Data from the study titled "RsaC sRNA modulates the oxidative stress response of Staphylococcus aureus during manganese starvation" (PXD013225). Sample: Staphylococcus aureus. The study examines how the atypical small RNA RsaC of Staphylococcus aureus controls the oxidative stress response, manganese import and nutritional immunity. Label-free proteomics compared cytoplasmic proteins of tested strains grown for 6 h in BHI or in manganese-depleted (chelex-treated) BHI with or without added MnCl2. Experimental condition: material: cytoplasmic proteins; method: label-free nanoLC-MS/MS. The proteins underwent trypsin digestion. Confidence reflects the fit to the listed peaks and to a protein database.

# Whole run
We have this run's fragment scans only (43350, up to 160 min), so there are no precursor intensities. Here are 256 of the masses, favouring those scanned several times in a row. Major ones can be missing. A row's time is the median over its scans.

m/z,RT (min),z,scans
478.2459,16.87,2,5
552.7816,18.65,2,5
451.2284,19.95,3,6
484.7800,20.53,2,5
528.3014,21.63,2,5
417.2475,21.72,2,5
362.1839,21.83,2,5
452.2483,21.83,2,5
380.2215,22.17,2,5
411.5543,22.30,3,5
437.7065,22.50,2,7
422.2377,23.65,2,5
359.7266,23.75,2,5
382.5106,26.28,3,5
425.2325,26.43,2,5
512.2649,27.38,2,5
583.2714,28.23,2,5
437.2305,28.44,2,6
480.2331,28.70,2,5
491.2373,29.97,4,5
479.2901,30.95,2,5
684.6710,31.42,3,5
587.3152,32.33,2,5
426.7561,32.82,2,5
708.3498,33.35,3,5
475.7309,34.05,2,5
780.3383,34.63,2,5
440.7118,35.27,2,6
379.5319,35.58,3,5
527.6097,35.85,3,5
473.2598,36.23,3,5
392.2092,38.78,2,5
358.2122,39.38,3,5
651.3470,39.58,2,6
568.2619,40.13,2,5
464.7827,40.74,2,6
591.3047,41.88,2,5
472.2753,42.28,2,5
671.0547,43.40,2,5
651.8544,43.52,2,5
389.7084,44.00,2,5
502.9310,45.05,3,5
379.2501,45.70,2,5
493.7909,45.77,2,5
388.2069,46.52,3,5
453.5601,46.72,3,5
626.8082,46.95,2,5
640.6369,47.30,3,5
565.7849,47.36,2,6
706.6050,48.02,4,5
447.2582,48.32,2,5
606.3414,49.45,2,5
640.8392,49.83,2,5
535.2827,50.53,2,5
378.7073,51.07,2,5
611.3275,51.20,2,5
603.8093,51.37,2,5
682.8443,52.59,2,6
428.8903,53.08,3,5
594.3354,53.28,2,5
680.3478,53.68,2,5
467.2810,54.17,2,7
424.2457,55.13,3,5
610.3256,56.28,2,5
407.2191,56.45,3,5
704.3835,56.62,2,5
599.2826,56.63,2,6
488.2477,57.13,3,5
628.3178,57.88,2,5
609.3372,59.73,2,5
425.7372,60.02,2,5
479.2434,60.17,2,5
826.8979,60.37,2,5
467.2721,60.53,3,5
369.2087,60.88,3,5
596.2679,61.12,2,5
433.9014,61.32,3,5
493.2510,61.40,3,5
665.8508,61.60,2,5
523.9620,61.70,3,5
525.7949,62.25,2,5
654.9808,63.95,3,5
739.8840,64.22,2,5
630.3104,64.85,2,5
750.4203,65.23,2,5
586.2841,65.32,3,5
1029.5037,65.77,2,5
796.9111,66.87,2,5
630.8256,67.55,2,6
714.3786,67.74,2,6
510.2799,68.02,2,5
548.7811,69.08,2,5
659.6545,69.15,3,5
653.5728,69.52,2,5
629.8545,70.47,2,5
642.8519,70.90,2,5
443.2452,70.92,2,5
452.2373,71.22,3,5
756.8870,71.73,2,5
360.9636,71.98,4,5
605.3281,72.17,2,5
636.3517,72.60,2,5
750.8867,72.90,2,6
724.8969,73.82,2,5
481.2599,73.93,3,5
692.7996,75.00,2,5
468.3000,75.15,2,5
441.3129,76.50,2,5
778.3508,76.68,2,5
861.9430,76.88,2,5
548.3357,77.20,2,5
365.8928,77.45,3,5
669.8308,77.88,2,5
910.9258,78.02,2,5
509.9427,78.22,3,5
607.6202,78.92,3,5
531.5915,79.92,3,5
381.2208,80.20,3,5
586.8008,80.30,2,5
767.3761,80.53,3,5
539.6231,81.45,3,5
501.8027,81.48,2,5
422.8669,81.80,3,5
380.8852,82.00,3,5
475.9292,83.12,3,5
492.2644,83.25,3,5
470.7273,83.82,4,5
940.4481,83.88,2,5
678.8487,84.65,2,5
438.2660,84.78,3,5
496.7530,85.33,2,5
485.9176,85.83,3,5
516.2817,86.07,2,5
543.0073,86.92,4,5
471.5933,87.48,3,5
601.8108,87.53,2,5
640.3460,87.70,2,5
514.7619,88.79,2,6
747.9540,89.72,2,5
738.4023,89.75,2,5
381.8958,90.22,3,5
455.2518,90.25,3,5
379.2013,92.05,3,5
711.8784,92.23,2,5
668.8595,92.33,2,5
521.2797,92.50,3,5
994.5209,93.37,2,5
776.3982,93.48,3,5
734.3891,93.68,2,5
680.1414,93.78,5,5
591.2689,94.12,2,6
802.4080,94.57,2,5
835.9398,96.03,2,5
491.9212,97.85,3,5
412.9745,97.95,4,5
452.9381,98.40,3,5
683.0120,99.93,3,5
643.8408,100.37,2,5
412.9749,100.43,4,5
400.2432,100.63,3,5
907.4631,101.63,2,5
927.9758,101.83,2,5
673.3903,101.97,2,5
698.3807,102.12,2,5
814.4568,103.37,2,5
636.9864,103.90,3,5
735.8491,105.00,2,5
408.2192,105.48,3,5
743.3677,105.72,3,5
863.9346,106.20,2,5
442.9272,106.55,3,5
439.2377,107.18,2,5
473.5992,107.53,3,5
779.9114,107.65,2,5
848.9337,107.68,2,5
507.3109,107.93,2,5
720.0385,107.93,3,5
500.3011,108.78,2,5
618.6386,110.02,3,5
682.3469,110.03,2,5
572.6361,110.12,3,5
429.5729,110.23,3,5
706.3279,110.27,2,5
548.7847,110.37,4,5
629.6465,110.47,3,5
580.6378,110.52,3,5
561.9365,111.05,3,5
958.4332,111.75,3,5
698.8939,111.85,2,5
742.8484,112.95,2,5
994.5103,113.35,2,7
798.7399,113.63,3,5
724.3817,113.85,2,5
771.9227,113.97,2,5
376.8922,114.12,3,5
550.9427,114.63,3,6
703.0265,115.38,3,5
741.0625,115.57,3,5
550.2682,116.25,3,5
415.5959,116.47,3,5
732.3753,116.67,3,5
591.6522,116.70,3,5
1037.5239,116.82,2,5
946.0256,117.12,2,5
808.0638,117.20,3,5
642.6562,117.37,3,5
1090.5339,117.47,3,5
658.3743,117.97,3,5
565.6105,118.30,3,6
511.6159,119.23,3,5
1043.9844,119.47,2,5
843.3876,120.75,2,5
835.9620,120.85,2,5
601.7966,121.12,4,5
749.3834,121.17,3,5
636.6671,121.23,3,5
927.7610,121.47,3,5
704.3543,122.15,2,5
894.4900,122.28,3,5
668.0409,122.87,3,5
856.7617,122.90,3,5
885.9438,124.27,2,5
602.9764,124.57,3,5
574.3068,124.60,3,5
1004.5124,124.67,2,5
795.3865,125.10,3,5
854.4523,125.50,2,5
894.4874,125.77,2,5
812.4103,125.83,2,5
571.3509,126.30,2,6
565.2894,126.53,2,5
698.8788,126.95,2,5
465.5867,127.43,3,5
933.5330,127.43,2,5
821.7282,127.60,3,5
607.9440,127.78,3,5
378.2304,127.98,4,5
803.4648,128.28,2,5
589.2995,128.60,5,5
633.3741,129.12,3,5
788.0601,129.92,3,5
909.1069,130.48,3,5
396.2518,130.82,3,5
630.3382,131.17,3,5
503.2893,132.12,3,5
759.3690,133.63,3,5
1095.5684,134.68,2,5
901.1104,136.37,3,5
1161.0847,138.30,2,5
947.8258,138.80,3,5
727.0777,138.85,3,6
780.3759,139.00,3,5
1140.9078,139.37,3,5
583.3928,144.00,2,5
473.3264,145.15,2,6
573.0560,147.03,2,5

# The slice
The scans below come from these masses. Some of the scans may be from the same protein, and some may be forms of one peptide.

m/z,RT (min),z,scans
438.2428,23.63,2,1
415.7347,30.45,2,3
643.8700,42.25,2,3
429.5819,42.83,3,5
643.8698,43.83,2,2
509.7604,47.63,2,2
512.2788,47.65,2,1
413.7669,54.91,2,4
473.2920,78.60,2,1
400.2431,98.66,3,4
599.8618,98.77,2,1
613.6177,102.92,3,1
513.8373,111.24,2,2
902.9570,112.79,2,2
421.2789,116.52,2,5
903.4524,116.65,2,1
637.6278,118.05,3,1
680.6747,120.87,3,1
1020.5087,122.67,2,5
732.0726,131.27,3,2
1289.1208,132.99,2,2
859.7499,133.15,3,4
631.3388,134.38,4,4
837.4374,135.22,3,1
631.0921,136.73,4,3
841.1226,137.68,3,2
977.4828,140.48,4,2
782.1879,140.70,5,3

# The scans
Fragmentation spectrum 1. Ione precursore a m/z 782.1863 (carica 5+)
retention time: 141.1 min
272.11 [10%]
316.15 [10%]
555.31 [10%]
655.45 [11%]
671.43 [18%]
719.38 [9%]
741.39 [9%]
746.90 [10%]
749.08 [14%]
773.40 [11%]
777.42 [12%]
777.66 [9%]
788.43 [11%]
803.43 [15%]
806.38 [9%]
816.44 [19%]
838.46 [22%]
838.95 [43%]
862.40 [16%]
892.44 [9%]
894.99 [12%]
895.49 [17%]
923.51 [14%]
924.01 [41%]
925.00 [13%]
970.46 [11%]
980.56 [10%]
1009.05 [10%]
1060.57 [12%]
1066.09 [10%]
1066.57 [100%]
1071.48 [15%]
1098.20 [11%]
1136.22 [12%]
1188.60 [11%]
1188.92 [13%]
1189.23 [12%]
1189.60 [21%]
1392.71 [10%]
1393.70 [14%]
Annotated peaks: 671.43 -> y6; 788.43 -> y14^2; 1189.60 -> y21^2; 1098.20 -> y29^3
Sequence: VLMSALANAEHNYDMNTDELVVKEAYANEGPTLKR
Reliability: tentative, 60%
Close rivals: none in contention
Protein: Large ribosomal subunit protein uL22 (rplV, Q99S26), if the peptide is right

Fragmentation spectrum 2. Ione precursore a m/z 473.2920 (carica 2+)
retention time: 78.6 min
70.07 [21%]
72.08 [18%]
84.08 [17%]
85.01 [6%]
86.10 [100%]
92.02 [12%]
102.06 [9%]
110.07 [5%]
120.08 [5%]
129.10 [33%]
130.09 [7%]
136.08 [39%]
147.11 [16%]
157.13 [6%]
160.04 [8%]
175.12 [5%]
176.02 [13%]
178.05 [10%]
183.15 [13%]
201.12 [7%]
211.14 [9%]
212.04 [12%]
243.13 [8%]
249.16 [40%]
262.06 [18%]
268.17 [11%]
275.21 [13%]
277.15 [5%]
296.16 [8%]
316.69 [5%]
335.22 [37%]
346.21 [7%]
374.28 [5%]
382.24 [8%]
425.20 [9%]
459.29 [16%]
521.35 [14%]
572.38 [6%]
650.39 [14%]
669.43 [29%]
Annotated peaks: 147.11 -> y1 +K; 346.21 -> y3 +QA; 459.29 -> y4 +I; 572.38 -> y5 +I; 669.43 -> y6 +P; 335.22 -> y6^2; 277.15 -> b2 +IY; 129.10 -> y1-18; 130.09 -> y1-17; 201.12 -> y2-17; 249.16 -> a2; 183.15 -> internal PI-28; 211.14 -> internal PI; 70.07 -> imm. P; 84.08 -> imm. K-17; 86.10 -> imm. L/I; 136.08 -> imm. Y
Sequence: IYPIIQAK
Reliability: confident, 99%
Close rivals: none in contention
Protein: OsmC family peroxiredoxin (D7S40_11315, A0A641A5M4)

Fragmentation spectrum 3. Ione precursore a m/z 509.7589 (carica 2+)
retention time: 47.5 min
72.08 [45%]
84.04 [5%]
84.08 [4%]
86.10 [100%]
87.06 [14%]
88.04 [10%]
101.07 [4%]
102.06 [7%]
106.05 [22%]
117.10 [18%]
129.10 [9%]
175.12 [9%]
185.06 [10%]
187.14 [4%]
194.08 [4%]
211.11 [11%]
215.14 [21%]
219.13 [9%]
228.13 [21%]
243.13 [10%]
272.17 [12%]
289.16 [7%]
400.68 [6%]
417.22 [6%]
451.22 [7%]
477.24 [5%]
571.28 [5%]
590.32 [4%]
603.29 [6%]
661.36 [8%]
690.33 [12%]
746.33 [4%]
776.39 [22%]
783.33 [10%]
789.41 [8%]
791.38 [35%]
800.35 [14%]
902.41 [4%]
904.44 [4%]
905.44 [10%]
Annotated peaks: 175.12 -> y1 +R; 289.16 -> y3 +GG; 417.22 -> y4 +Q; 690.33 -> y6 +SW; 791.38 -> y7 +T; 228.13 -> b2 +VQ; 902.41 -> y8-17; 451.22 -> y8-18^2; 211.11 -> b2-17; 72.08 -> imm. V; 84.04 -> imm. Q-17; 101.07 -> imm. Q
Sequence: VQTSWQGGR
Reliability: confident, 99%
Close rivals: none in contention
Protein: OsmC family peroxiredoxin (D7S40_11315, A0A641A5M4)
Looks chimeric with: IEDALNSTR (2+, m/z 509.76): 243.13 -> b2; 477.24 -> y4; 590.32 -> y5; 661.36 -> y6; 776.39 -> y7; 905.44 -> y8

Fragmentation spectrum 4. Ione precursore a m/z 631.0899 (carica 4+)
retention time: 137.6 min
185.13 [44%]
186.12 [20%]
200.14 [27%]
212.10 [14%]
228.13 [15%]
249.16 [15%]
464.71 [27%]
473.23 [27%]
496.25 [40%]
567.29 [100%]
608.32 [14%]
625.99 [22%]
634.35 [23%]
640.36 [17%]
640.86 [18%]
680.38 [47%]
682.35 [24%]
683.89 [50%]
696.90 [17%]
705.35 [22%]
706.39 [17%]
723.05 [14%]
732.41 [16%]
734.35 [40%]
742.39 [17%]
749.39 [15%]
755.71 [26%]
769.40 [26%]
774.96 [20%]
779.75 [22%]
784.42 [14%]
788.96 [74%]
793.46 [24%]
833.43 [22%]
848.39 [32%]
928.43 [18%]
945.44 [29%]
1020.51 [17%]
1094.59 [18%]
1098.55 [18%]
Annotated peaks: 734.35 -> y7; 848.39 -> y8 +N; 945.44 -> y9 +P; 473.23 -> y9^2; 723.05 -> y20^3; 779.75 -> y22^3 +IG; 185.13 -> b2 +AL; 634.35 -> b12^2; 683.89 -> b13^2 +V; 732.41 -> b14^2 +P; 788.96 -> b15^2 +L; 928.43 -> y9-17; 464.71 -> y9-17^2; 1094.59 -> b11-17; 186.12 -> internal GK; 212.10 -> internal PN
Sequence: ALIGKGLDDEVRVPLPNGGEMNVK
Reliability: fairly confident, 90%
Close rivals: none in contention
Protein: Transcription elongation factor GreA (greA, P64283)

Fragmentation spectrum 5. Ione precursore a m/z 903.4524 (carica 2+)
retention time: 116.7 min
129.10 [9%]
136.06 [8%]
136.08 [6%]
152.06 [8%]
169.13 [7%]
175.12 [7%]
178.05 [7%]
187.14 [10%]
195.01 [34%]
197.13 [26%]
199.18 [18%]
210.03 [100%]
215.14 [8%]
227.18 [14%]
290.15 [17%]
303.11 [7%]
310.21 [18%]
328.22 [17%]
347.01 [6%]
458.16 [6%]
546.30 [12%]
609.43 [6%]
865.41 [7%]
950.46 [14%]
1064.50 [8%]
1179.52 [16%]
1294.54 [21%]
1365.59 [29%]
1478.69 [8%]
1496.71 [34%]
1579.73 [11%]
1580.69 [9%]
Annotated peaks: 175.12 -> y1 +R; 546.30 -> y5; 950.46 -> y8 +C[+57.0215]MI; 1064.50 -> y9 +N; 1179.52 -> y10 +N[+0.9840]; 1294.54 -> y11 +D; 1365.59 -> y12 +A; 1478.69 -> y13 +I; 1579.73 -> y14 +T; 227.18 -> b2 +LI; 328.22 -> b3 +T; 310.21 -> b3-18; 199.18 -> a2
Sequence: LITIADN[+0.9840]NC[+57.0215]MISNAVR
Reliability: fairly confident, 90%
Close rivals: LITIADNN[+0.9840]C[+57.0215]MISNAVR (doubtful, 5%)
Protein: OsmC family peroxiredoxin (D7S40_11315, A0A641A5M4)

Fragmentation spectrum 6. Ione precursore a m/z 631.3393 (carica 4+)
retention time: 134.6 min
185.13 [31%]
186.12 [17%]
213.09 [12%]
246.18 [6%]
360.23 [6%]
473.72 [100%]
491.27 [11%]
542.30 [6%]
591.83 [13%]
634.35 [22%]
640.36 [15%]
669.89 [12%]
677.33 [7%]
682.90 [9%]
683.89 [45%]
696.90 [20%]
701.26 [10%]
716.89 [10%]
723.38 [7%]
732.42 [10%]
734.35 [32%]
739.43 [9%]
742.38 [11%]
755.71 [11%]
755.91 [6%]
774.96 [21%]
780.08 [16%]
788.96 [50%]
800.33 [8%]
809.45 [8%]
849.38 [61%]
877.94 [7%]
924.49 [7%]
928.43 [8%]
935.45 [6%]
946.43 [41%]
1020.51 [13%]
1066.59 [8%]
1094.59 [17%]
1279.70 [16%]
Against scan 4, this peptide measures about 1.00 Da heavier. Shared peaks include scan 4's b2, b12^2, b13^2, b14^2, b15^2 and y7. Moved by the same mass, divided by the ion's charge: scan 4's y8 to 849.38, y9 to 946.43, y9^2 to 473.72, y20^3 to 723.38, y22^3 to 780.08.
Annotated peaks: 246.18 -> y2 +VK; 360.23 -> y3 +N; 491.27 -> y4 +M; 677.33 -> y6 +GE; 734.35 -> y7 +G; 849.38 -> y8 +N[+0.9840]; 946.43 -> y9 +P; 473.72 -> y9^2; 755.91 -> y14^2; 877.94 -> y16^2 +DE; 935.45 -> y17^2 +D; 1020.51 -> y19^2 +GL; 723.38 -> y20^3 +K; 742.38 -> y21^3 +G; 780.08 -> y22^3 +I; 185.13 -> b2 +AL; 634.35 -> b12^2; 683.89 -> b13^2 +V; 732.42 -> b14^2 +P; 788.96 -> b15^2 +L; 928.43 -> y9-18; 186.12 -> internal GK; 213.09 -> internal PN[+0.9840]
Sequence: ALIGKGLDDEVRVPLPN[+0.9840]GGEMNVK
Reliability: confident, 99%
Close rivals: none in contention
Protein: Transcription elongation factor GreA (greA, P64283)

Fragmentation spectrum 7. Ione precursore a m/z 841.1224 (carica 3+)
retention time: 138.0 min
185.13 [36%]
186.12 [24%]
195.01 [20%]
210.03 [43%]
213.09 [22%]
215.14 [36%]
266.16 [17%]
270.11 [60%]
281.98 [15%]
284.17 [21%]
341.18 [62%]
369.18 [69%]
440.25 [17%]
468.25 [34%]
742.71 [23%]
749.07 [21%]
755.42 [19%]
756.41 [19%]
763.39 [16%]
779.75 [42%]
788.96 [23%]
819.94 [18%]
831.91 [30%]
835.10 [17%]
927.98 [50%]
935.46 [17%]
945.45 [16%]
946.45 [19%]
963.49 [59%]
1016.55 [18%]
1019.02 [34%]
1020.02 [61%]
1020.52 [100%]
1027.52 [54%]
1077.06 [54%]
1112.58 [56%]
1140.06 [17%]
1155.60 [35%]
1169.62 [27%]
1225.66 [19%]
Same neutral mass as scan 4, at another charge and at about the same time. Shared peaks include that scan's b2, b15^2, y9 and y22^3.
Annotated peaks: 945.45 -> y9; 1155.60 -> y11 +PL; 755.42 -> y14^2 +VRV; 819.94 -> y15^2 +E; 1020.02 -> y19^2; 1112.58 -> y21^2 +GK; 779.75 -> y22^3 +I; 1225.66 -> y23^2 +L; 185.13 -> b2 +AL; 788.96 -> b15^2; 1020.52 -> y19^2 13C
Sequence: ALIGKGLDDEVRVPLPNGGEMNVK
Reliability: fairly confident, 90%
Close rivals: none in contention
Protein: Transcription elongation factor GreA (greA, P64283)

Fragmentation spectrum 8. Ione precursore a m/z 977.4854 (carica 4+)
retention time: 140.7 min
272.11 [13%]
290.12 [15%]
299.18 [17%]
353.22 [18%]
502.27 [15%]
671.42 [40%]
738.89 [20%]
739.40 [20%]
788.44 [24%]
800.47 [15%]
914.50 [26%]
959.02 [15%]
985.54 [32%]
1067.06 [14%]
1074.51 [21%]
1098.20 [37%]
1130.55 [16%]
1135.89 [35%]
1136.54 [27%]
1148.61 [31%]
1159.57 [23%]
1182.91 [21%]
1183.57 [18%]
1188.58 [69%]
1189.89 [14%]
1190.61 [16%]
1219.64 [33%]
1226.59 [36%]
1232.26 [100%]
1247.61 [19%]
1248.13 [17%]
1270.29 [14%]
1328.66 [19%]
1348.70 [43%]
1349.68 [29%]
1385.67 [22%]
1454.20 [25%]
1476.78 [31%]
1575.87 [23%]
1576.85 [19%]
Annotated peaks: 671.42 -> y6; 800.47 -> y7 +E; 914.50 -> y8 +N; 985.54 -> y9 +A; 1148.61 -> y10 +Y; 1219.64 -> y11 +A; 1348.70 -> y12 +E; 1476.78 -> y13 +K; 738.89 -> y13^2; 1575.87 -> y14 +V; 788.44 -> y14^2; 959.02 -> y17^2 +ELV; 1067.06 -> y19^2 +TD; 1328.66 -> y23^2; 1385.67 -> y24^2 +N; 1454.20 -> y25^2 +H; 1074.51 -> y28^3 +NAE; 1098.20 -> y29^3 +A; 1135.89 -> y30^3 +L; 1159.57 -> y31^3 +A; 1188.58 -> y32^3 +S; 1232.26 -> y33^3 +M; 502.27 -> b5; 272.11 -> internal MSA-18; 290.12 -> internal MSA; 739.40 -> y13^2 13C
Sequence: VLMSALANAEHNYDMNTDELVVKEAYANEGPTLKR
Reliability: confident, 99%
Close rivals: none in contention
Protein: Large ribosomal subunit protein uL22 (rplV, Q99S26)

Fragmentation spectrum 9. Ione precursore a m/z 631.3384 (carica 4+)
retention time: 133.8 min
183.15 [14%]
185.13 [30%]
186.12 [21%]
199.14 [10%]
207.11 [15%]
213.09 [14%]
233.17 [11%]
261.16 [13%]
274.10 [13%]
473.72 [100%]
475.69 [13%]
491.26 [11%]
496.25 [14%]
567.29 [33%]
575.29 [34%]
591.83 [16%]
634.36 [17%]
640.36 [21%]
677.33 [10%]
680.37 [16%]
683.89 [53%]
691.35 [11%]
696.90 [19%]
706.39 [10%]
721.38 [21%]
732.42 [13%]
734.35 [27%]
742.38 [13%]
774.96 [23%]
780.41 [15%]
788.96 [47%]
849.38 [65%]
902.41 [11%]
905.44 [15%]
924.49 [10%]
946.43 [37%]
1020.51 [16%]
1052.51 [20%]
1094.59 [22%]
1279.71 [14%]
The same precursor as scan 6. Recurring here: scan 6's y4, y6, y7, y8, y9, y9^2, y19^2 and y21^3.
Annotated peaks: 491.26 -> y4; 677.33 -> y6 +GE; 734.35 -> y7 +G; 849.38 -> y8 +N[+0.9840]; 946.43 -> y9 +P; 473.72 -> y9^2; 1020.51 -> y19^2; 742.38 -> y21^3 +GK; 185.13 -> b2 +AL; 634.36 -> b12^2; 683.89 -> b13^2 +V; 732.42 -> b14^2 +P; 788.96 -> b15^2 +L; 233.17 -> b5-18^2; 186.12 -> internal GK; 213.09 -> internal PN[+0.9840]
Sequence: ALIGKGLDDEVRVPLPN[+0.9840]GGEMNVK
Reliability: confident, 99%
Close rivals: none in contention
Protein: Transcription elongation factor GreA (greA, P64283)

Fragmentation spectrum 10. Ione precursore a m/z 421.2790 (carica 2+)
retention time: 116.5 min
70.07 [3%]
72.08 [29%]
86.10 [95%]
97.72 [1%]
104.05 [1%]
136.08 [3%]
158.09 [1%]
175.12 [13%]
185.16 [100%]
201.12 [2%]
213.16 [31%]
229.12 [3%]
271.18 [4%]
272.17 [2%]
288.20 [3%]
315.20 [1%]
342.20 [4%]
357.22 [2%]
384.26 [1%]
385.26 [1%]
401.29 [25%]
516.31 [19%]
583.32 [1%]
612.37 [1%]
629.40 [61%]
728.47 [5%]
Annotated peaks: 175.12 -> y1 +R; 288.20 -> y2 +I; 401.29 -> y3 +L; 516.31 -> y4 +D; 629.40 -> y5 +L; 315.20 -> y5^2; 728.47 -> y6 +V; 213.16 -> b2 +LV; 158.09 -> y1-17; 271.18 -> y2-17; 384.26 -> y3-17; 612.37 -> y5-17; 185.16 -> a2; 201.12 -> internal LD-28; 229.12 -> internal LD; 342.20 -> internal LDL; 72.08 -> imm. V; 86.10 -> imm. L/I
Sequence: LVLDLIR
Reliability: confident, 99%
Close rivals: none in contention
Protein: Large ribosomal subunit protein uL22 (rplV, Q99S26)

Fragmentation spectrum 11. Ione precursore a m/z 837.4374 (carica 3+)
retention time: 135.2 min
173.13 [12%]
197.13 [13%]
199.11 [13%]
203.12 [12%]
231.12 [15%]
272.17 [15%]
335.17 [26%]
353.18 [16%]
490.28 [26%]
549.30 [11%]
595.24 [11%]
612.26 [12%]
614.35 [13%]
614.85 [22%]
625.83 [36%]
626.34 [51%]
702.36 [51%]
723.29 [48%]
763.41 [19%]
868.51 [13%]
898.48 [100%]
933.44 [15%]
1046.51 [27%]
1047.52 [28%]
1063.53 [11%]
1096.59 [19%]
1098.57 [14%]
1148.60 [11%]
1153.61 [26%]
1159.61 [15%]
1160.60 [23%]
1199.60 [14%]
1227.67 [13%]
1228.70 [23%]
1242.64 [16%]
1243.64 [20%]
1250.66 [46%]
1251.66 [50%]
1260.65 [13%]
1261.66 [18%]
Annotated peaks: 490.28 -> y4; 702.36 -> y6 +PD; 898.48 -> y8 +PV; 1096.59 -> y10 +PT; 1153.61 -> y11 +G; 1250.66 -> y12 +P; 625.83 -> y12^2; 595.24 -> b4; 723.29 -> b5 +Q; 933.44 -> b7 +PL; 1046.51 -> b8 +L; 1159.61 -> b9 +L; 1260.65 -> b10 +T; 1242.64 -> b10-18; 1243.64 -> b10-17; 197.13 -> internal PV; 199.11 -> internal TP; 353.18 -> internal TPGP; 626.34 -> y12^2 13C; 1047.52 -> b8 13C; 1251.66 -> y12 13C; 1261.66 -> b10 13C
Sequence: MYYHQPLLLTPGPTPVPDAIMR
Reliability: confident, 99%
Close rivals: none in contention
Protein: Soluble hydrogenase subunit (SAMEA1466929_00425, A0AAX2JX93)

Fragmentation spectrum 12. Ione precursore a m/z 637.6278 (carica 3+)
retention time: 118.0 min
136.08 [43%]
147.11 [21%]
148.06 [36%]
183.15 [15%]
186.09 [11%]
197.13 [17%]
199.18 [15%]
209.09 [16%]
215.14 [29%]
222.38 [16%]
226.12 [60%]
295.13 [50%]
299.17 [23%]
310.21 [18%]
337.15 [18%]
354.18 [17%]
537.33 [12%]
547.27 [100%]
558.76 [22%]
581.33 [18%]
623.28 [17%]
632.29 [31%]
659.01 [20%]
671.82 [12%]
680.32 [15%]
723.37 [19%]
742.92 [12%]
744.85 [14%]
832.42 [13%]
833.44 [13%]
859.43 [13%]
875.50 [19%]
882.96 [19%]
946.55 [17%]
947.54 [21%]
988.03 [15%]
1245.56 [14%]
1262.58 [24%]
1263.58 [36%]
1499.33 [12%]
Annotated peaks: none
Sequence: none found

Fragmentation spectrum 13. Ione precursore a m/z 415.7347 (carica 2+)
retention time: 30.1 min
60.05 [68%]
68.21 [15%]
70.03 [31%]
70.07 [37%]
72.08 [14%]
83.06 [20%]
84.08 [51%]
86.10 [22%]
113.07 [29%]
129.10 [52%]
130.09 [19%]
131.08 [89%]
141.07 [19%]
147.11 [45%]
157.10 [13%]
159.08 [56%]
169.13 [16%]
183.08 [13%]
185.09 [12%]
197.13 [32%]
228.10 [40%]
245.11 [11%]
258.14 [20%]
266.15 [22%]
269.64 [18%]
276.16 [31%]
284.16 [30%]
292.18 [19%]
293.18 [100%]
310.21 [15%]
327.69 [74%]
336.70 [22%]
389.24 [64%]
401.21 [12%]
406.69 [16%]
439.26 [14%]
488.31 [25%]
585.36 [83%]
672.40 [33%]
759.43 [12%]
Annotated peaks: 147.11 -> y1 +K; 276.16 -> y2 +E; 389.24 -> y3 +I; 488.31 -> y4 +V; 585.36 -> y5 +P; 293.18 -> y5^2; 672.40 -> y6 +S; 336.70 -> y6^2; 759.43 -> y7 +S; 159.08 -> b2 +AS; 129.10 -> y1-18; 130.09 -> y1-17; 258.14 -> y2-18; 327.69 -> y6-18^2; 141.07 -> b2-18; 228.10 -> b3-18; 131.08 -> a2; 157.10 -> internal SP-28; 169.13 -> internal PV-28; 185.09 -> internal SP; 197.13 -> internal PV; 266.15 -> internal SPV-18; 284.16 -> internal SPV; 310.21 -> internal PVI; 439.26 -> internal PVIE; 60.05 -> imm. S; 70.07 -> imm. P; 72.08 -> imm. V; 84.08 -> imm. K-17; 86.10 -> imm. L/I
Sequence: ASSPVIEK
Reliability: confident, 99%
Close rivals: none in contention
Protein: Large ribosomal subunit protein uL22 (rplV, Q99S26)

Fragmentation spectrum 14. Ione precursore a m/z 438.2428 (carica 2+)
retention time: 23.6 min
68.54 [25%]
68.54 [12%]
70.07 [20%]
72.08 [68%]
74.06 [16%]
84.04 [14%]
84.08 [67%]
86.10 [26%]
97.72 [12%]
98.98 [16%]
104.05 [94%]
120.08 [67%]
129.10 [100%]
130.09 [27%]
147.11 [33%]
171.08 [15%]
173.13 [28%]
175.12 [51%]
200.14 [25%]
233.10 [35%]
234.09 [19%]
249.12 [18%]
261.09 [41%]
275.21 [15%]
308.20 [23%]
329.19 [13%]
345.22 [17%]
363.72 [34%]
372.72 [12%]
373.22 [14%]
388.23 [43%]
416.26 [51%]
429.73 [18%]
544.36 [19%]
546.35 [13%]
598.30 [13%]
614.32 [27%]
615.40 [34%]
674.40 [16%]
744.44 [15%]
Annotated peaks: 175.12 -> y1 +R; 345.22 -> y3 +VA; 416.26 -> y4 +A; 544.36 -> y5 +K; 615.40 -> y6 +A; 308.20 -> y6^2; 744.44 -> y7 +E; 372.72 -> y7^2; 261.09 -> b2 +ME; 363.72 -> y7-18^2; 233.10 -> a2; 429.73 -> parent-17^2; 200.14 -> internal AK; 72.08 -> imm. V; 84.04 -> imm. E-18; 84.08 -> imm. K-17; 104.05 -> imm. M
Sequence: MEAKAVAR
Reliability: confident, 99%
Close rivals: none in contention
Protein: Large ribosomal subunit protein uL22 (rplV, Q99S26)

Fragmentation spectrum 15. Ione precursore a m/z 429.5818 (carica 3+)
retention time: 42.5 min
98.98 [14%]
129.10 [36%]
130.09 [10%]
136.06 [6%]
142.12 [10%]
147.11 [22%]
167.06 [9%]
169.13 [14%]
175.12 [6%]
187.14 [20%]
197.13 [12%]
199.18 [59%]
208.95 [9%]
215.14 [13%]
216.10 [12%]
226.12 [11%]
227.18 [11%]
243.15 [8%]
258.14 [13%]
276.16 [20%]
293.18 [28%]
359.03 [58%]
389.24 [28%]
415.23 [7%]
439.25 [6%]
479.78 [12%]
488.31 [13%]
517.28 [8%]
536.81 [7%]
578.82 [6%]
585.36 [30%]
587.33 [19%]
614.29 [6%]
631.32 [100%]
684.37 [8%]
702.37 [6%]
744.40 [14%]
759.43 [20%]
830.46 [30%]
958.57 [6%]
Against scan 13, the neutral mass is about 456.27 Da heavier. The peaks in common include that scan's y1, y2, y3, y4, y5, y5^2 and y7.
Annotated peaks: 147.11 -> y1 +K; 276.16 -> y2 +E; 389.24 -> y3 +I; 488.31 -> y4 +V; 585.36 -> y5 +P; 293.18 -> y5^2; 759.43 -> y7 +SS; 830.46 -> y8 +A; 479.78 -> y9^2 +K; 536.81 -> y10^2 +N; 587.33 -> y11^2 +T; 215.14 -> b2 +LT; 702.37 -> b7; 129.10 -> y1-18; 130.09 -> y1-17; 258.14 -> y2-18; 578.82 -> y11-17^2; 197.13 -> b2-18; 684.37 -> b7-18; 187.14 -> a2; 216.10 -> internal TN; 243.15 -> internal NK; 415.23 -> internal TNKA; 439.25 -> internal PVIE
Sequence: LTNKASSPVIEK
Reliability: confident, 99%
Close rivals: none in contention
Protein: Large ribosomal subunit protein uL22 (rplV, Q99S26)

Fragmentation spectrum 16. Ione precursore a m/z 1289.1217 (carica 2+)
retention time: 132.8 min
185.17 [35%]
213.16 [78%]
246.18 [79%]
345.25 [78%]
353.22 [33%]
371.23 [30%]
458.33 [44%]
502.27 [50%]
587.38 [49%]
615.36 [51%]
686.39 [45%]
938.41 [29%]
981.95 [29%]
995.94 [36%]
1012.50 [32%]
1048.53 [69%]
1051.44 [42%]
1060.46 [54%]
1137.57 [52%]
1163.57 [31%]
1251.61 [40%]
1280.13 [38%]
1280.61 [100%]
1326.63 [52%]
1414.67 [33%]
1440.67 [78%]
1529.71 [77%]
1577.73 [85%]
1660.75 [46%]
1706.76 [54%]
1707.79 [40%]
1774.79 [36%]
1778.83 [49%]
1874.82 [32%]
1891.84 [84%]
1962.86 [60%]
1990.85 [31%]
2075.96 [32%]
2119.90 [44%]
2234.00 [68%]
Annotated peaks: 246.18 -> y2 +VK; 345.25 -> y3 +V; 458.33 -> y4 +L; 587.38 -> y5 +E; 1048.53 -> y9; 1163.57 -> y10 +D; 1326.63 -> y11 +Y; 1440.67 -> y12 +N; 1577.73 -> y13 +H; 1706.76 -> y14 +E; 1891.84 -> y16 +NA; 1962.86 -> y17 +A; 981.95 -> y17^2; 2075.96 -> y18 +L; 2234.00 -> y20 +SA; 213.16 -> b2 +VL; 502.27 -> b5 +MSA; 615.36 -> b6 +L; 686.39 -> b7 +A; 1137.57 -> b11; 1251.61 -> b12 +N; 1414.67 -> b13 +Y; 1529.71 -> b14 +D; 1660.75 -> b15 +M; 1774.79 -> b16 +N; 938.41 -> b17^2 +T; 1990.85 -> b18 +D; 995.94 -> b18^2; 2119.90 -> b19 +E; 1060.46 -> b19^2; 1874.82 -> y16-17; 1051.44 -> b19-18^2; 185.17 -> a2; 1280.13 -> parent-18^2; 1280.61 -> parent-17^2
Sequence: VLMSALANAEHNYDMNTDELVVK
Reliability: confident, 99%
Close rivals: none in contention
Protein: Large ribosomal subunit protein uL22 (rplV, Q99S26)

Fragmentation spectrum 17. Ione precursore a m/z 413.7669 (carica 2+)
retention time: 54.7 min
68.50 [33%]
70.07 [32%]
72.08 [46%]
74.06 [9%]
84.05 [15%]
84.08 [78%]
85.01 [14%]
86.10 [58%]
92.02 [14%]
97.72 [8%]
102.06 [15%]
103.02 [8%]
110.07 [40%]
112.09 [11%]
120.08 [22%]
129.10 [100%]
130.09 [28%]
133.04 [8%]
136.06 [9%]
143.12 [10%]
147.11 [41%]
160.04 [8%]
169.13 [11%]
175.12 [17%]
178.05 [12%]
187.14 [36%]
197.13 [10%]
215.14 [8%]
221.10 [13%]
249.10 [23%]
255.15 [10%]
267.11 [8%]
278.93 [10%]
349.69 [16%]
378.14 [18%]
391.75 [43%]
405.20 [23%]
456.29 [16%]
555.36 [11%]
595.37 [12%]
Annotated peaks: 175.12 -> y1 +R; 456.29 -> y4 +IAP; 215.14 -> b2 +TI; 555.36 -> b5 +RIA; 255.15 -> y2-17; 595.37 -> y5-17; 197.13 -> b2-18; 74.06 -> a1; 187.14 -> a2; 70.07 -> imm. P; 86.10 -> imm. L/I; 112.09 -> imm. R-17
Sequence: TIRIAPR
Reliability: confident, 99%
Close rivals: none in contention
Protein: Large ribosomal subunit protein uL22 (rplV, Q99S26)

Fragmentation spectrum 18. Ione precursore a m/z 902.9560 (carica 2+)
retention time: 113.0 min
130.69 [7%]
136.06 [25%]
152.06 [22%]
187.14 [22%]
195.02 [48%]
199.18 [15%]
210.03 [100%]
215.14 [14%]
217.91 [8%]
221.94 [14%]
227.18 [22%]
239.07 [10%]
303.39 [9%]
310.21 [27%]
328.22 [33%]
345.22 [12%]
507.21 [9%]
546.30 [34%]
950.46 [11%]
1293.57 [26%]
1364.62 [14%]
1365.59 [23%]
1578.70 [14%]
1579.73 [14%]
Relative to scan 5, the neutral mass is about 0.99 Da lighter. Shared peaks include scan 5's b2, b3, y5 and y8. Moved by the same mass: that scan's y11 to 1293.57.
Annotated peaks: 345.22 -> y3 +AVR; 546.30 -> y5 +SN; 950.46 -> y8 +C[+57.0215]MI; 1293.57 -> y11 +DNN; 227.18 -> b2 +LI; 328.22 -> b3 +T; 310.21 -> b3-18; 199.18 -> a2
Sequence: LITIADNNC[+57.0215]MISNAVR
Reliability: fairly confident, 90%
Close rivals: none in contention
Protein: OsmC family peroxiredoxin (D7S40_11315, A0A641A5M4)

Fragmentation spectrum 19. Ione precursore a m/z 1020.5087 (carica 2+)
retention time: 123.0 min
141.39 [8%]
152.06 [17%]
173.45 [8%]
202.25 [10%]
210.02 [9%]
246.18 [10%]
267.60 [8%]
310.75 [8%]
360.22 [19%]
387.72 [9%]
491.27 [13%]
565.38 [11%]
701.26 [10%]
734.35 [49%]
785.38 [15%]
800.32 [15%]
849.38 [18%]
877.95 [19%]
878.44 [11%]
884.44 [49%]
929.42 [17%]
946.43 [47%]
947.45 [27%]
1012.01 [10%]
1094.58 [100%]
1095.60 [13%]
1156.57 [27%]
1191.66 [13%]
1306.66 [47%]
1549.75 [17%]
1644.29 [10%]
Against scan 9, the neutral mass is about 482.32 Da lighter. The peaks in common include scan 9's y4, y7, y8 and y9.
Annotated peaks: 246.18 -> y2 +VK; 360.22 -> y3 +N; 491.27 -> y4 +M; 734.35 -> y7 +GGE; 849.38 -> y8 +N[+0.9840]; 946.43 -> y9 +P; 1156.57 -> y11 +PL; 877.95 -> y16^2; 785.38 -> b7; 884.44 -> b8 +V; 1094.58 -> b10 +PL; 1191.66 -> b11 +P; 1306.66 -> b12 +N[+0.9840]; 1549.75 -> b15 +GGE; 947.45 -> b18^2 +MNV; 929.42 -> y9-17; 1012.01 -> parent-17^2
Sequence: GLDDEVRVPLPN[+0.9840]GGEMNVK
Reliability: confident, 99%
Close rivals: none in contention
Protein: Transcription elongation factor GreA (greA, P64283)

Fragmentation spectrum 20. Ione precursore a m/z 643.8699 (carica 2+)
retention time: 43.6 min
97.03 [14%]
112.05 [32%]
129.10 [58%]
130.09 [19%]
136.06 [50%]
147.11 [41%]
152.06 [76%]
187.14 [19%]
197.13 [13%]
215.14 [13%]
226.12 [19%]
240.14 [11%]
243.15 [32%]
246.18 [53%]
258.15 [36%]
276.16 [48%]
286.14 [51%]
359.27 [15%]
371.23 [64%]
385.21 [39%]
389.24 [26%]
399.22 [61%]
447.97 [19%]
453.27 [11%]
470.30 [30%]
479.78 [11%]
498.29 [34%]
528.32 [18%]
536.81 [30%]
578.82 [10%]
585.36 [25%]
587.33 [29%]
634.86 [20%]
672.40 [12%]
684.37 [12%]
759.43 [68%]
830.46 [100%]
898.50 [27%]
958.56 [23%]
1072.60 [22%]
The same neutral mass as scan 15, at another charge. Recurring here: that scan's y2, y3, y5, y7, y8, y9^2, y10^2 and y11^2.
Annotated peaks: 147.11 -> y1 +K; 276.16 -> y2 +E; 389.24 -> y3 +I; 585.36 -> y5 +PV; 672.40 -> y6 +S; 759.43 -> y7 +S; 830.46 -> y8 +A; 958.56 -> y9 +K; 479.78 -> y9^2; 1072.60 -> y10 +N; 536.81 -> y10^2; 587.33 -> y11^2 +T; 215.14 -> b2 +LT; 528.32 -> b5 +NKA; 898.50 -> b9; 129.10 -> y1-18; 130.09 -> y1-17; 258.15 -> y2-18; 371.23 -> y3-18; 470.30 -> y4-18; 578.82 -> y11-17^2; 197.13 -> b2-18; 684.37 -> b7-18; 187.14 -> a2; 634.86 -> parent-18^2; 243.15 -> internal NK
Sequence: LTNKASSPVIEK
Reliability: confident, 99%
Close rivals: none in contention
Protein: Large ribosomal subunit protein uL22 (rplV, Q99S26)

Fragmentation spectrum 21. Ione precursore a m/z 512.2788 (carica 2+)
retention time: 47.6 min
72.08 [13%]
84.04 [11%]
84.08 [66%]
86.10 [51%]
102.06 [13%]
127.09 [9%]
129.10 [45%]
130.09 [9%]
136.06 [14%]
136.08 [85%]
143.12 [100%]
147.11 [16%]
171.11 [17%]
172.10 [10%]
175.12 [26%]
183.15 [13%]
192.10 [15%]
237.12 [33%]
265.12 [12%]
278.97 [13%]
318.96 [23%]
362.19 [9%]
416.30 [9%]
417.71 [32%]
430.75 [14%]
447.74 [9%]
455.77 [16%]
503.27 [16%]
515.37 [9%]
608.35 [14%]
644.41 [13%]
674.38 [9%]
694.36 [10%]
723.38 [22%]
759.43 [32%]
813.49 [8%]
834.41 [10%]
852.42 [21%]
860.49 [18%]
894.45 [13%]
Annotated peaks: 147.11 -> y1 +K; 416.30 -> y3 +IR; 515.37 -> y4 +V; 644.41 -> y5 +E; 759.43 -> y6 +D; 860.49 -> y7 +T; 430.75 -> y7^2; 265.12 -> b2 +YT; 129.10 -> y1-18; 130.09 -> y1-17; 237.12 -> a2; 503.27 -> parent-18^2; 72.08 -> imm. V; 84.04 -> imm. E-18; 84.08 -> imm. K-17; 86.10 -> imm. L/I; 102.06 -> imm. E; 136.08 -> imm. Y
Sequence: YTDEVIRK
Reliability: confident, 99%
Close rivals: none in contention
Protein: RsbU (rsbU, Q6XZ91)

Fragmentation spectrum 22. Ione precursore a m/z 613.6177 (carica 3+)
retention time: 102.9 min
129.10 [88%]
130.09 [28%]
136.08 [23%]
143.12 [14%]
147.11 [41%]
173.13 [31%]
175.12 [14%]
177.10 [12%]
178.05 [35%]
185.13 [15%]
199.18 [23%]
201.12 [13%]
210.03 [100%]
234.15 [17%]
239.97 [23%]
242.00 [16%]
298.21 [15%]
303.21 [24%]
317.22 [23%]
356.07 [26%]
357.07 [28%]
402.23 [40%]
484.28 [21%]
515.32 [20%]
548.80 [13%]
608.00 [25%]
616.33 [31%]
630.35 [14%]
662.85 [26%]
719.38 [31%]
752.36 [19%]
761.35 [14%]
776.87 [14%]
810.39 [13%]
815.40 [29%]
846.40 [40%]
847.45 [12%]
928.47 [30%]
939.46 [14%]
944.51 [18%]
Annotated peaks: 147.11 -> y1 +K; 317.22 -> y3 +GL; 616.33 -> y6 +PSD; 944.51 -> y9 +SQL; 752.36 -> y14^2; 846.40 -> y16^2 +GM; 129.10 -> y1-18; 130.09 -> y1-17; 177.10 -> a2; 136.08 -> imm. Y
Sequence: FGMDSYGHSQLPSDGLK
Reliability: fairly confident, 90%
Close rivals: none in contention
Protein: RsbU (rsbU, Q6XZ91)

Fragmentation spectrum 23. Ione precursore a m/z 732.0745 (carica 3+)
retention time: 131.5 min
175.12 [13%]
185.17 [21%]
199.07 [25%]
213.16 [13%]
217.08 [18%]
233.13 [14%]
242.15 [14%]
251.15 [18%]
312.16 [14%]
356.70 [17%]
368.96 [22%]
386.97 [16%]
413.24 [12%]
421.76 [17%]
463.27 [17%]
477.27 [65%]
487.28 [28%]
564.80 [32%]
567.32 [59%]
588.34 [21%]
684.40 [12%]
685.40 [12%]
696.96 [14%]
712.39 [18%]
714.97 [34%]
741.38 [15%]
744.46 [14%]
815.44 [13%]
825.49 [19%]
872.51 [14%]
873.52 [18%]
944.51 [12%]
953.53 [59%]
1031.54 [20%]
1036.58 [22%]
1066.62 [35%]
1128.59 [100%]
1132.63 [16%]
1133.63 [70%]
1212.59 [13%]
Annotated peaks: 588.34 -> y5; 944.51 -> y8 +DQI; 1031.54 -> y9 +S; 1128.59 -> y10 +P; 564.80 -> y10^2; 213.16 -> b2 +IV; 487.28 -> b4 +HH; 712.39 -> b6 +PQ; 356.70 -> b6^2; 413.24 -> b7^2 +I; 953.53 -> b8 +Q; 477.27 -> b8^2; 1066.62 -> b9 +I; 684.40 -> y6-17; 185.17 -> a2; 242.15 -> internal QI
Sequence: IVHHPQIQIPSDQIAQLEK
Reliability: confident, 99%
Close rivals: none in contention
Protein: OsmC family peroxiredoxin (D7S40_11315, A0A641A5M4)

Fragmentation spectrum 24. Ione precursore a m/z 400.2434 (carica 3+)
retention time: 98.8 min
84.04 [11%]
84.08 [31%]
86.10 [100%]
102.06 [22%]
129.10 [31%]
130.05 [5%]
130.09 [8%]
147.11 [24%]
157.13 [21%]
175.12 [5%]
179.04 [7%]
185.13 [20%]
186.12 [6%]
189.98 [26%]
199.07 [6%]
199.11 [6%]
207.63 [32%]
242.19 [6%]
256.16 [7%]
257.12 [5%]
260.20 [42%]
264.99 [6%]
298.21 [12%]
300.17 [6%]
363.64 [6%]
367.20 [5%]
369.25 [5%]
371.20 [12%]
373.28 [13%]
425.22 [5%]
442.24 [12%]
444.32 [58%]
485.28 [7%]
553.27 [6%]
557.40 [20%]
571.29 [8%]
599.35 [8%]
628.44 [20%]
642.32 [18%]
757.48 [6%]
Annotated peaks: 147.11 -> y1 +K; 260.20 -> y2 +L; 373.28 -> y3 +I; 444.32 -> y4 +A; 557.40 -> y5 +I; 628.44 -> y6 +A; 757.48 -> y7 +E; 186.12 -> b2 +GK; 300.17 -> b3 +N; 371.20 -> b4 +A; 442.24 -> b5 +A; 571.29 -> b6 +E; 642.32 -> b7 +A; 129.10 -> y1-18; 130.09 -> y1-17; 242.19 -> y2-18; 425.22 -> b5-17; 553.27 -> b6-18; 157.13 -> internal AI-28; 185.13 -> internal AI; 256.16 -> internal AIA; 257.12 -> internal NAA; 298.21 -> internal IAI; 369.25 -> internal AIAI; 84.04 -> imm. E-18; 84.08 -> imm. K-17; 86.10 -> imm. L/I; 102.06 -> imm. E
Sequence: GKNAAEAIAILK
Reliability: confident, 99%
Close rivals: none in contention
Protein: Large ribosomal subunit protein uL22 (rplV, Q99S26)

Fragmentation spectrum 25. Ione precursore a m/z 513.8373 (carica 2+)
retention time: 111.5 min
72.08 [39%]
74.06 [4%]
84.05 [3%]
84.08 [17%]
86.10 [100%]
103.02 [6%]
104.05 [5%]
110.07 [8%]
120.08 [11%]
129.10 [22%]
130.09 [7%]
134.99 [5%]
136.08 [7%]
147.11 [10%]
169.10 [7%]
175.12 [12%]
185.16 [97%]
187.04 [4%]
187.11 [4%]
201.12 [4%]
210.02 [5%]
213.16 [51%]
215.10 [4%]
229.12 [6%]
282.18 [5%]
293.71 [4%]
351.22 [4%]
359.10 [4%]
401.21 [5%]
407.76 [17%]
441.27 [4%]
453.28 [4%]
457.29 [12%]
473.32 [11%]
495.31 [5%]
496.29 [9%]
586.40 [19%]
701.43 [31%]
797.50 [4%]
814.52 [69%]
Relative to scan 10, the neutral mass is about 185.12 Da heavier. The peaks in common include that scan's b2. Shifted by that mass, divided by the ion's charge: scan 10's y2 to 473.32 (y4 here), y3 to 586.40 (y5 here), y4 to 701.43 (y6 here), y5 to 814.52 (y7 here), y5^2 to 407.76 (y7^2 here).
Annotated peaks: 147.11 -> y1 +K; 473.32 -> y4 +IRG; 586.40 -> y5 +L; 293.71 -> y5^2; 701.43 -> y6 +D; 351.22 -> y6^2; 814.52 -> y7 +L; 407.76 -> y7^2; 457.29 -> y8^2 +V; 213.16 -> b2 +LV; 441.27 -> b4 +LD; 129.10 -> y1-18; 130.09 -> y1-17; 187.11 -> y2-17; 797.50 -> y7-17; 185.16 -> a2; 201.12 -> internal LD-28; 229.12 -> internal LD; 72.08 -> imm. V; 84.08 -> imm. K-17; 86.10 -> imm. L/I
Sequence: LVLDLIRGK
Reliability: confident, 99%
Close rivals: none in contention
Protein: Large ribosomal subunit protein uL22 (rplV, Q99S26)

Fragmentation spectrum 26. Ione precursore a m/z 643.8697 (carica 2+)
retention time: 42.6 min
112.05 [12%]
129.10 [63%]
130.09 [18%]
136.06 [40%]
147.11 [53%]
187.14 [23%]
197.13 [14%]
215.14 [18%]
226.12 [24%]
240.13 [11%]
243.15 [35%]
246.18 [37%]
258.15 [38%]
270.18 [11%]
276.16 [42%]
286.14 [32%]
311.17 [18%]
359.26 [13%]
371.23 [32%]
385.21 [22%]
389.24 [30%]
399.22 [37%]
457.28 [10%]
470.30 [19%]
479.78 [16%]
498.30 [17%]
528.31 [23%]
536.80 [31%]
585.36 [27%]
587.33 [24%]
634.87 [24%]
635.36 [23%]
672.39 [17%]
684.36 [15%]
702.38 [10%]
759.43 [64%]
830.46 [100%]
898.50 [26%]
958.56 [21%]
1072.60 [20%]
The same precursor as scan 20. Shared peaks include scan 20's y6, y7, y8, y9, y9^2, y10, y10^2 and y11^2.
Annotated peaks: 147.11 -> y1 +K; 276.16 -> y2 +E; 389.24 -> y3 +I; 585.36 -> y5 +PV; 672.39 -> y6 +S; 759.43 -> y7 +S; 830.46 -> y8 +A; 958.56 -> y9 +K; 479.78 -> y9^2; 1072.60 -> y10 +N; 536.80 -> y10^2; 587.33 -> y11^2 +T; 215.14 -> b2 +LT; 457.28 -> b4 +NK; 528.31 -> b5 +A; 702.38 -> b7 +SS; 898.50 -> b9 +PV; 129.10 -> y1-18; 130.09 -> y1-17; 258.15 -> y2-18; 371.23 -> y3-18; 470.30 -> y4-18; 197.13 -> b2-18; 311.17 -> b3-18; 684.36 -> b7-18; 187.14 -> a2; 634.87 -> parent-18^2; 635.36 -> parent-17^2; 243.15 -> internal NK
Sequence: LTNKASSPVIEK
Reliability: confident, 99%
Close rivals: none in contention
Protein: Large ribosomal subunit protein uL22 (rplV, Q99S26)

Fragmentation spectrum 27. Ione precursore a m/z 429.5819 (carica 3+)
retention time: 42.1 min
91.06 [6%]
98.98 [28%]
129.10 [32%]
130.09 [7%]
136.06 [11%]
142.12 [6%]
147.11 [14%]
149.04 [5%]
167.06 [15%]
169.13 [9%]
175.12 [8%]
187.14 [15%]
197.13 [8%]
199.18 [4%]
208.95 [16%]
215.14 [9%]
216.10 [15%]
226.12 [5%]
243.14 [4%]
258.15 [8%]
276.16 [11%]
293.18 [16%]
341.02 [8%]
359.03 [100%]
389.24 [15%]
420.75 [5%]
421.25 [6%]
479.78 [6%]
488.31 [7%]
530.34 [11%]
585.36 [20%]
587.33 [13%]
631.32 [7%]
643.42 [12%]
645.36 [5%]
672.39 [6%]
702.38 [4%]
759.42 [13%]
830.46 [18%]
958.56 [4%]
Same precursor as scan 15 and at about the same time. The peaks in common include scan 15's y3, y4, y5, y5^2, y7, y8, y9^2 and y11^2.
Annotated peaks: 147.11 -> y1 +K; 276.16 -> y2 +E; 389.24 -> y3 +I; 488.31 -> y4 +V; 585.36 -> y5 +P; 293.18 -> y5^2; 672.39 -> y6 +S; 759.42 -> y7 +S; 830.46 -> y8 +A; 958.56 -> y9 +K; 479.78 -> y9^2; 587.33 -> y11^2 +TN; 215.14 -> b2 +LT; 702.38 -> b7; 129.10 -> y1-18; 130.09 -> y1-17; 258.15 -> y2-18; 197.13 -> b2-18; 187.14 -> a2
Sequence: LTNKASSPVIEK
Reliability: confident, 99%
Close rivals: none in contention
Protein: Large ribosomal subunit protein uL22 (rplV, Q99S26)

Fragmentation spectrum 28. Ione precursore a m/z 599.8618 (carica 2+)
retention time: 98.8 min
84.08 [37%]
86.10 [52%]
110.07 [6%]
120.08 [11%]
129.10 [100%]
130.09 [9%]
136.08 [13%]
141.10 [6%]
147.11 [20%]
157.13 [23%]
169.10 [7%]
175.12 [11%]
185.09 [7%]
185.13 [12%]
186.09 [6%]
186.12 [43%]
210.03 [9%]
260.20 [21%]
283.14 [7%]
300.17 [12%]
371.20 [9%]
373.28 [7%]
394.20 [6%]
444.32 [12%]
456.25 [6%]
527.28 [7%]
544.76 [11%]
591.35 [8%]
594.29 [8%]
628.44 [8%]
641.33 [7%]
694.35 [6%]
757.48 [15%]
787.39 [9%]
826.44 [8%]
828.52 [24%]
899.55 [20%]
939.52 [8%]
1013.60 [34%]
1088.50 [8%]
The same neutral mass as scan 24, at another charge and at about the same time. The peaks in common include scan 24's b3, b4, y1, y2, y3, y4, y6 and y7.
Annotated peaks: 147.11 -> y1 +K; 260.20 -> y2 +L; 373.28 -> y3 +I; 444.32 -> y4 +A; 628.44 -> y6 +AI; 757.48 -> y7 +E; 828.52 -> y8 +A; 899.55 -> y9 +A; 1013.60 -> y10 +N; 186.12 -> b2 +GK; 300.17 -> b3 +N; 371.20 -> b4 +A; 826.44 -> b9; 939.52 -> b10 +I; 129.10 -> y1-18; 130.09 -> y1-17; 169.10 -> b2-17; 283.14 -> b3-17; 591.35 -> parent-17^2; 157.13 -> internal AI-28; 185.13 -> internal AI; 186.09 -> internal NA; 84.08 -> imm. K-17; 86.10 -> imm. L/I
Sequence: GKNAAEAIAILK
Reliability: confident, 99%
Close rivals: none in contention
Protein: Large ribosomal subunit protein uL22 (rplV, Q99S26)

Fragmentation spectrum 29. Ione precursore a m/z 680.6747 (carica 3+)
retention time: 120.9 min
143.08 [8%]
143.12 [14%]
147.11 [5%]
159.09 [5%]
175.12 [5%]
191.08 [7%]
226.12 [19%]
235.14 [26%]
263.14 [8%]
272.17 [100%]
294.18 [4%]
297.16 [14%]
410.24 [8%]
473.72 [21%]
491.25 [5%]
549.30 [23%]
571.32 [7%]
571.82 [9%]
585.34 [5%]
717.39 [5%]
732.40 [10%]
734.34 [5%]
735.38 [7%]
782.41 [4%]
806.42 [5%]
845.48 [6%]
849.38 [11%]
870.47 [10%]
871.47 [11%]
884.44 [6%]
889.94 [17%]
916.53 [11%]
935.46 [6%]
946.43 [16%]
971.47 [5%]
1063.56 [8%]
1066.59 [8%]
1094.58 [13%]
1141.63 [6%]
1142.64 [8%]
Same neutral mass as scan 19, in a different charge state, but 2 min earlier. The peaks in common include that scan's b8, b10, y7, y8 and y9.
Annotated peaks: 147.11 -> y1 +K; 734.34 -> y7; 849.38 -> y8 +N[+0.9840]; 946.43 -> y9 +P; 473.72 -> y9^2; 935.46 -> y17^2; 884.44 -> b8; 491.25 -> b9^2 +P; 1094.58 -> b10 +L; 143.12 -> a2; 1066.59 -> a10
Sequence: GLDDEVRVPLPN[+0.9840]GGEMNVK
Reliability: fairly confident, 85%
Close rivals: none in contention
Protein: Transcription elongation factor GreA (greA, P64283)

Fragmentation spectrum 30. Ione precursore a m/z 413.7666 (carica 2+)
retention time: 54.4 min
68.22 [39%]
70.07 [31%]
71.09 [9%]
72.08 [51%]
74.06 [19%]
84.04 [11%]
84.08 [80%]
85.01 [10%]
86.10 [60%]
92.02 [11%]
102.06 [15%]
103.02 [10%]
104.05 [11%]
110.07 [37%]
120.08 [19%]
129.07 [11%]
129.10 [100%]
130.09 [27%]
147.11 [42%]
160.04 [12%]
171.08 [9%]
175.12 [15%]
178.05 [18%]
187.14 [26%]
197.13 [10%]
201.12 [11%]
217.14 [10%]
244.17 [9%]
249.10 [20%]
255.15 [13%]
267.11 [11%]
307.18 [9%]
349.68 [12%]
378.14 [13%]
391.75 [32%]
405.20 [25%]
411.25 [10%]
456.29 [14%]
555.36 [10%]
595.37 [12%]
Same precursor as scan 17 and at about the same time. Recurring here: scan 17's b5, y1 and y4.
Annotated peaks: 175.12 -> y1 +R; 456.29 -> y4 +IAP; 555.36 -> b5; 255.15 -> y2-17; 595.37 -> y5-17; 197.13 -> b2-18; 74.06 -> a1; 187.14 -> a2; 70.07 -> imm. P; 86.10 -> imm. L/I
Sequence: TIRIAPR
Reliability: confident, 98%
Close rivals: none in contention
Protein: Large ribosomal subunit protein uL22 (rplV, Q99S26)

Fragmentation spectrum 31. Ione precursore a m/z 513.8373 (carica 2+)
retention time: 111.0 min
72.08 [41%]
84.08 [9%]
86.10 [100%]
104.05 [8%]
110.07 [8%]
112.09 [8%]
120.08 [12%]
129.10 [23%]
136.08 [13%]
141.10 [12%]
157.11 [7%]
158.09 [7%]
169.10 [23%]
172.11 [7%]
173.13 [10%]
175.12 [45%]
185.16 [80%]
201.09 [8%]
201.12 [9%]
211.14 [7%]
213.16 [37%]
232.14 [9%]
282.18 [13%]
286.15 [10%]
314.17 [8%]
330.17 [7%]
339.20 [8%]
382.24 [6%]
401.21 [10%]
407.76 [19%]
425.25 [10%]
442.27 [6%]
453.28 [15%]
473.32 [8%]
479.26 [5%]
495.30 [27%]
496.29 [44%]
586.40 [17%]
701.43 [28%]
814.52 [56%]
Same precursor as scan 25. The peaks in common include scan 25's b2, y4, y5, y6, y7 and y7^2.
Annotated peaks: 473.32 -> y4; 586.40 -> y5 +L; 701.43 -> y6 +D; 814.52 -> y7 +L; 407.76 -> y7^2; 213.16 -> b2 +LV; 129.10 -> y1-18; 185.16 -> a2; 72.08 -> imm. V; 84.08 -> imm. K-17; 86.10 -> imm. L/I; 112.09 -> imm. R-17
Sequence: LVLDLIRGK
Reliability: confident, 99%
Close rivals: none in contention
Protein: Large ribosomal subunit protein uL22 (rplV, Q99S26)

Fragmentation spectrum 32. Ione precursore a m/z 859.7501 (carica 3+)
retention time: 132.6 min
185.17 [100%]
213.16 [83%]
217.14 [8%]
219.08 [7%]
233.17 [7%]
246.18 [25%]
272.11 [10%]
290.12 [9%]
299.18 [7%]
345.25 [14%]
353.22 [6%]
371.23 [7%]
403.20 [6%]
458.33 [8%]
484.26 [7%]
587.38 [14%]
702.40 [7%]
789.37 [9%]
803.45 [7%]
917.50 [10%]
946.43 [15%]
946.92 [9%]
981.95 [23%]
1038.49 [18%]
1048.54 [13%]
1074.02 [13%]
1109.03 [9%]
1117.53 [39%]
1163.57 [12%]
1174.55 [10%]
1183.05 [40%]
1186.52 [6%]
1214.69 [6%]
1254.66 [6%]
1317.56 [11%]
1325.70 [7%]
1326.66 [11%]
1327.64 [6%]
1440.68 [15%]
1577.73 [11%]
The same neutral mass as scan 16, in a different charge state and at about the same time. Recurring here: that scan's y3, y4, y5, y9, y10, y12, y13 and y17^2.
Annotated peaks: 246.18 -> y2 +VK; 345.25 -> y3 +V; 458.33 -> y4 +L; 587.38 -> y5 +E; 702.40 -> y6 +D; 803.45 -> y7 +T; 917.50 -> y8 +N; 1048.54 -> y9 +M; 1163.57 -> y10 +D; 1440.68 -> y12 +NY; 1577.73 -> y13 +H; 789.37 -> y13^2; 946.43 -> y16^2 +NAE; 981.95 -> y17^2 +A; 1038.49 -> y18^2 +L; 1074.02 -> y19^2 +A; 1117.53 -> y20^2 +S; 1183.05 -> y21^2 +M; 213.16 -> b2 +VL; 1109.03 -> y20-17^2; 1174.55 -> y21-17^2; 484.26 -> b5-18; 185.17 -> a2; 219.08 -> internal MS; 272.11 -> internal MSA-18; 290.12 -> internal MSA; 403.20 -> internal LMSA
Sequence: VLMSALANAEHNYDMNTDELVVK
Reliability: confident, 99%
Close rivals: none in contention
Protein: Large ribosomal subunit protein uL22 (rplV, Q99S26)

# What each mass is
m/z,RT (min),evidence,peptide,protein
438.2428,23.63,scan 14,MEAKAVAR,rplV
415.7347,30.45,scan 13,ASSPVIEK,rplV
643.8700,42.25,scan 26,LTNKASSPVIEK,rplV
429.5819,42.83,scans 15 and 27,LTNKASSPVIEK,rplV
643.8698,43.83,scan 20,LTNKASSPVIEK,rplV
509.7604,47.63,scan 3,VQTSWQGGR,OsmC family peroxiredoxin (A0A641A5M4)
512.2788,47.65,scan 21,YTDEVIRK,rsbU
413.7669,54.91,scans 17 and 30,TIRIAPR,rplV
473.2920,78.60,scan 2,IYPIIQAK,OsmC family peroxiredoxin (A0A641A5M4)
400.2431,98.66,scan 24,GKNAAEAIAILK,rplV
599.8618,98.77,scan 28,GKNAAEAIAILK,rplV
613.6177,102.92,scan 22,FGMDSYGHSQLPSDGLK,rsbU
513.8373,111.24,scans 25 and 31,LVLDLIRGK,rplV
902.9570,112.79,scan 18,LITIADNNC[+57.0215]MISNAVR,OsmC family peroxiredoxin (A0A641A5M4)
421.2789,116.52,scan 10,LVLDLIR,rplV
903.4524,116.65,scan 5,LITIADN[+0.9840]NC[+57.0215]MISNAVR (site uncertain),OsmC family peroxiredoxin (A0A641A5M4)
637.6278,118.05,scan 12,unknown,-
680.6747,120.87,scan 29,GLDDEVRVPLPN[+0.9840]GGEMNVK,greA
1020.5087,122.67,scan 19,GLDDEVRVPLPN[+0.9840]GGEMNVK,greA
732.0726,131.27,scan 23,IVHHPQIQIPSDQIAQLEK,OsmC family peroxiredoxin (A0A641A5M4)
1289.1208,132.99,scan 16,VLMSALANAEHNYDMNTDELVVK,rplV
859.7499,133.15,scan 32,VLMSALANAEHNYDMNTDELVVK,rplV
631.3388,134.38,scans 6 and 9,ALIGKGLDDEVRVPLPN[+0.9840]GGEMNVK,greA
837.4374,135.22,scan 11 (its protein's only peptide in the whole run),MYYHQPLLLTPGPTPVPDAIMR,Soluble hydrogenase subunit (A0AAX2JX93) (rests on one peptide)
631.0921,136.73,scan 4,ALIGKGLDDEVRVPLPNGGEMNVK,greA
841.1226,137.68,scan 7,ALIGKGLDDEVRVPLPNGGEMNVK,greA
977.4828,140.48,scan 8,VLMSALANAEHNYDMNTDELVVKEAYANEGPTLKR,rplV
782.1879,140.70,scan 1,VLMSALANAEHNYDMNTDELVVKEAYANEGPTLKR (uncertain),"rplV, if the peptide is right"

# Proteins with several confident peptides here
- Scans 2, 3, 5, 18 and 23: 4 peptides of OsmC family peroxiredoxin (D7S40_11315, A0A641A5M4). These scans cover residues 8-16, 96-114, 119-134 and 141-148 of its 148 residues.
- Scans 4, 6, 7, 9, 19 and 29: 2 peptides of Transcription elongation factor GreA (greA, P64283). These scans cover residues 130-153 of its 158 residues.
- Scans 8, 10, 13, 14, 15, 16, 17, 20, 24, 25, 26, 27, 28, 30, 31 and 32: 9 peptides of Large ribosomal subunit protein uL22 (rplV, Q99S26). These scans cover residues 1-15 and 19-84 of its 117 residues. Scan 1 may belong here too.
- Scans 21 and 22: 2 peptides of RsbU (rsbU, Q6XZ91). These scans cover residues 31-38 and 169-185 of its 333 residues.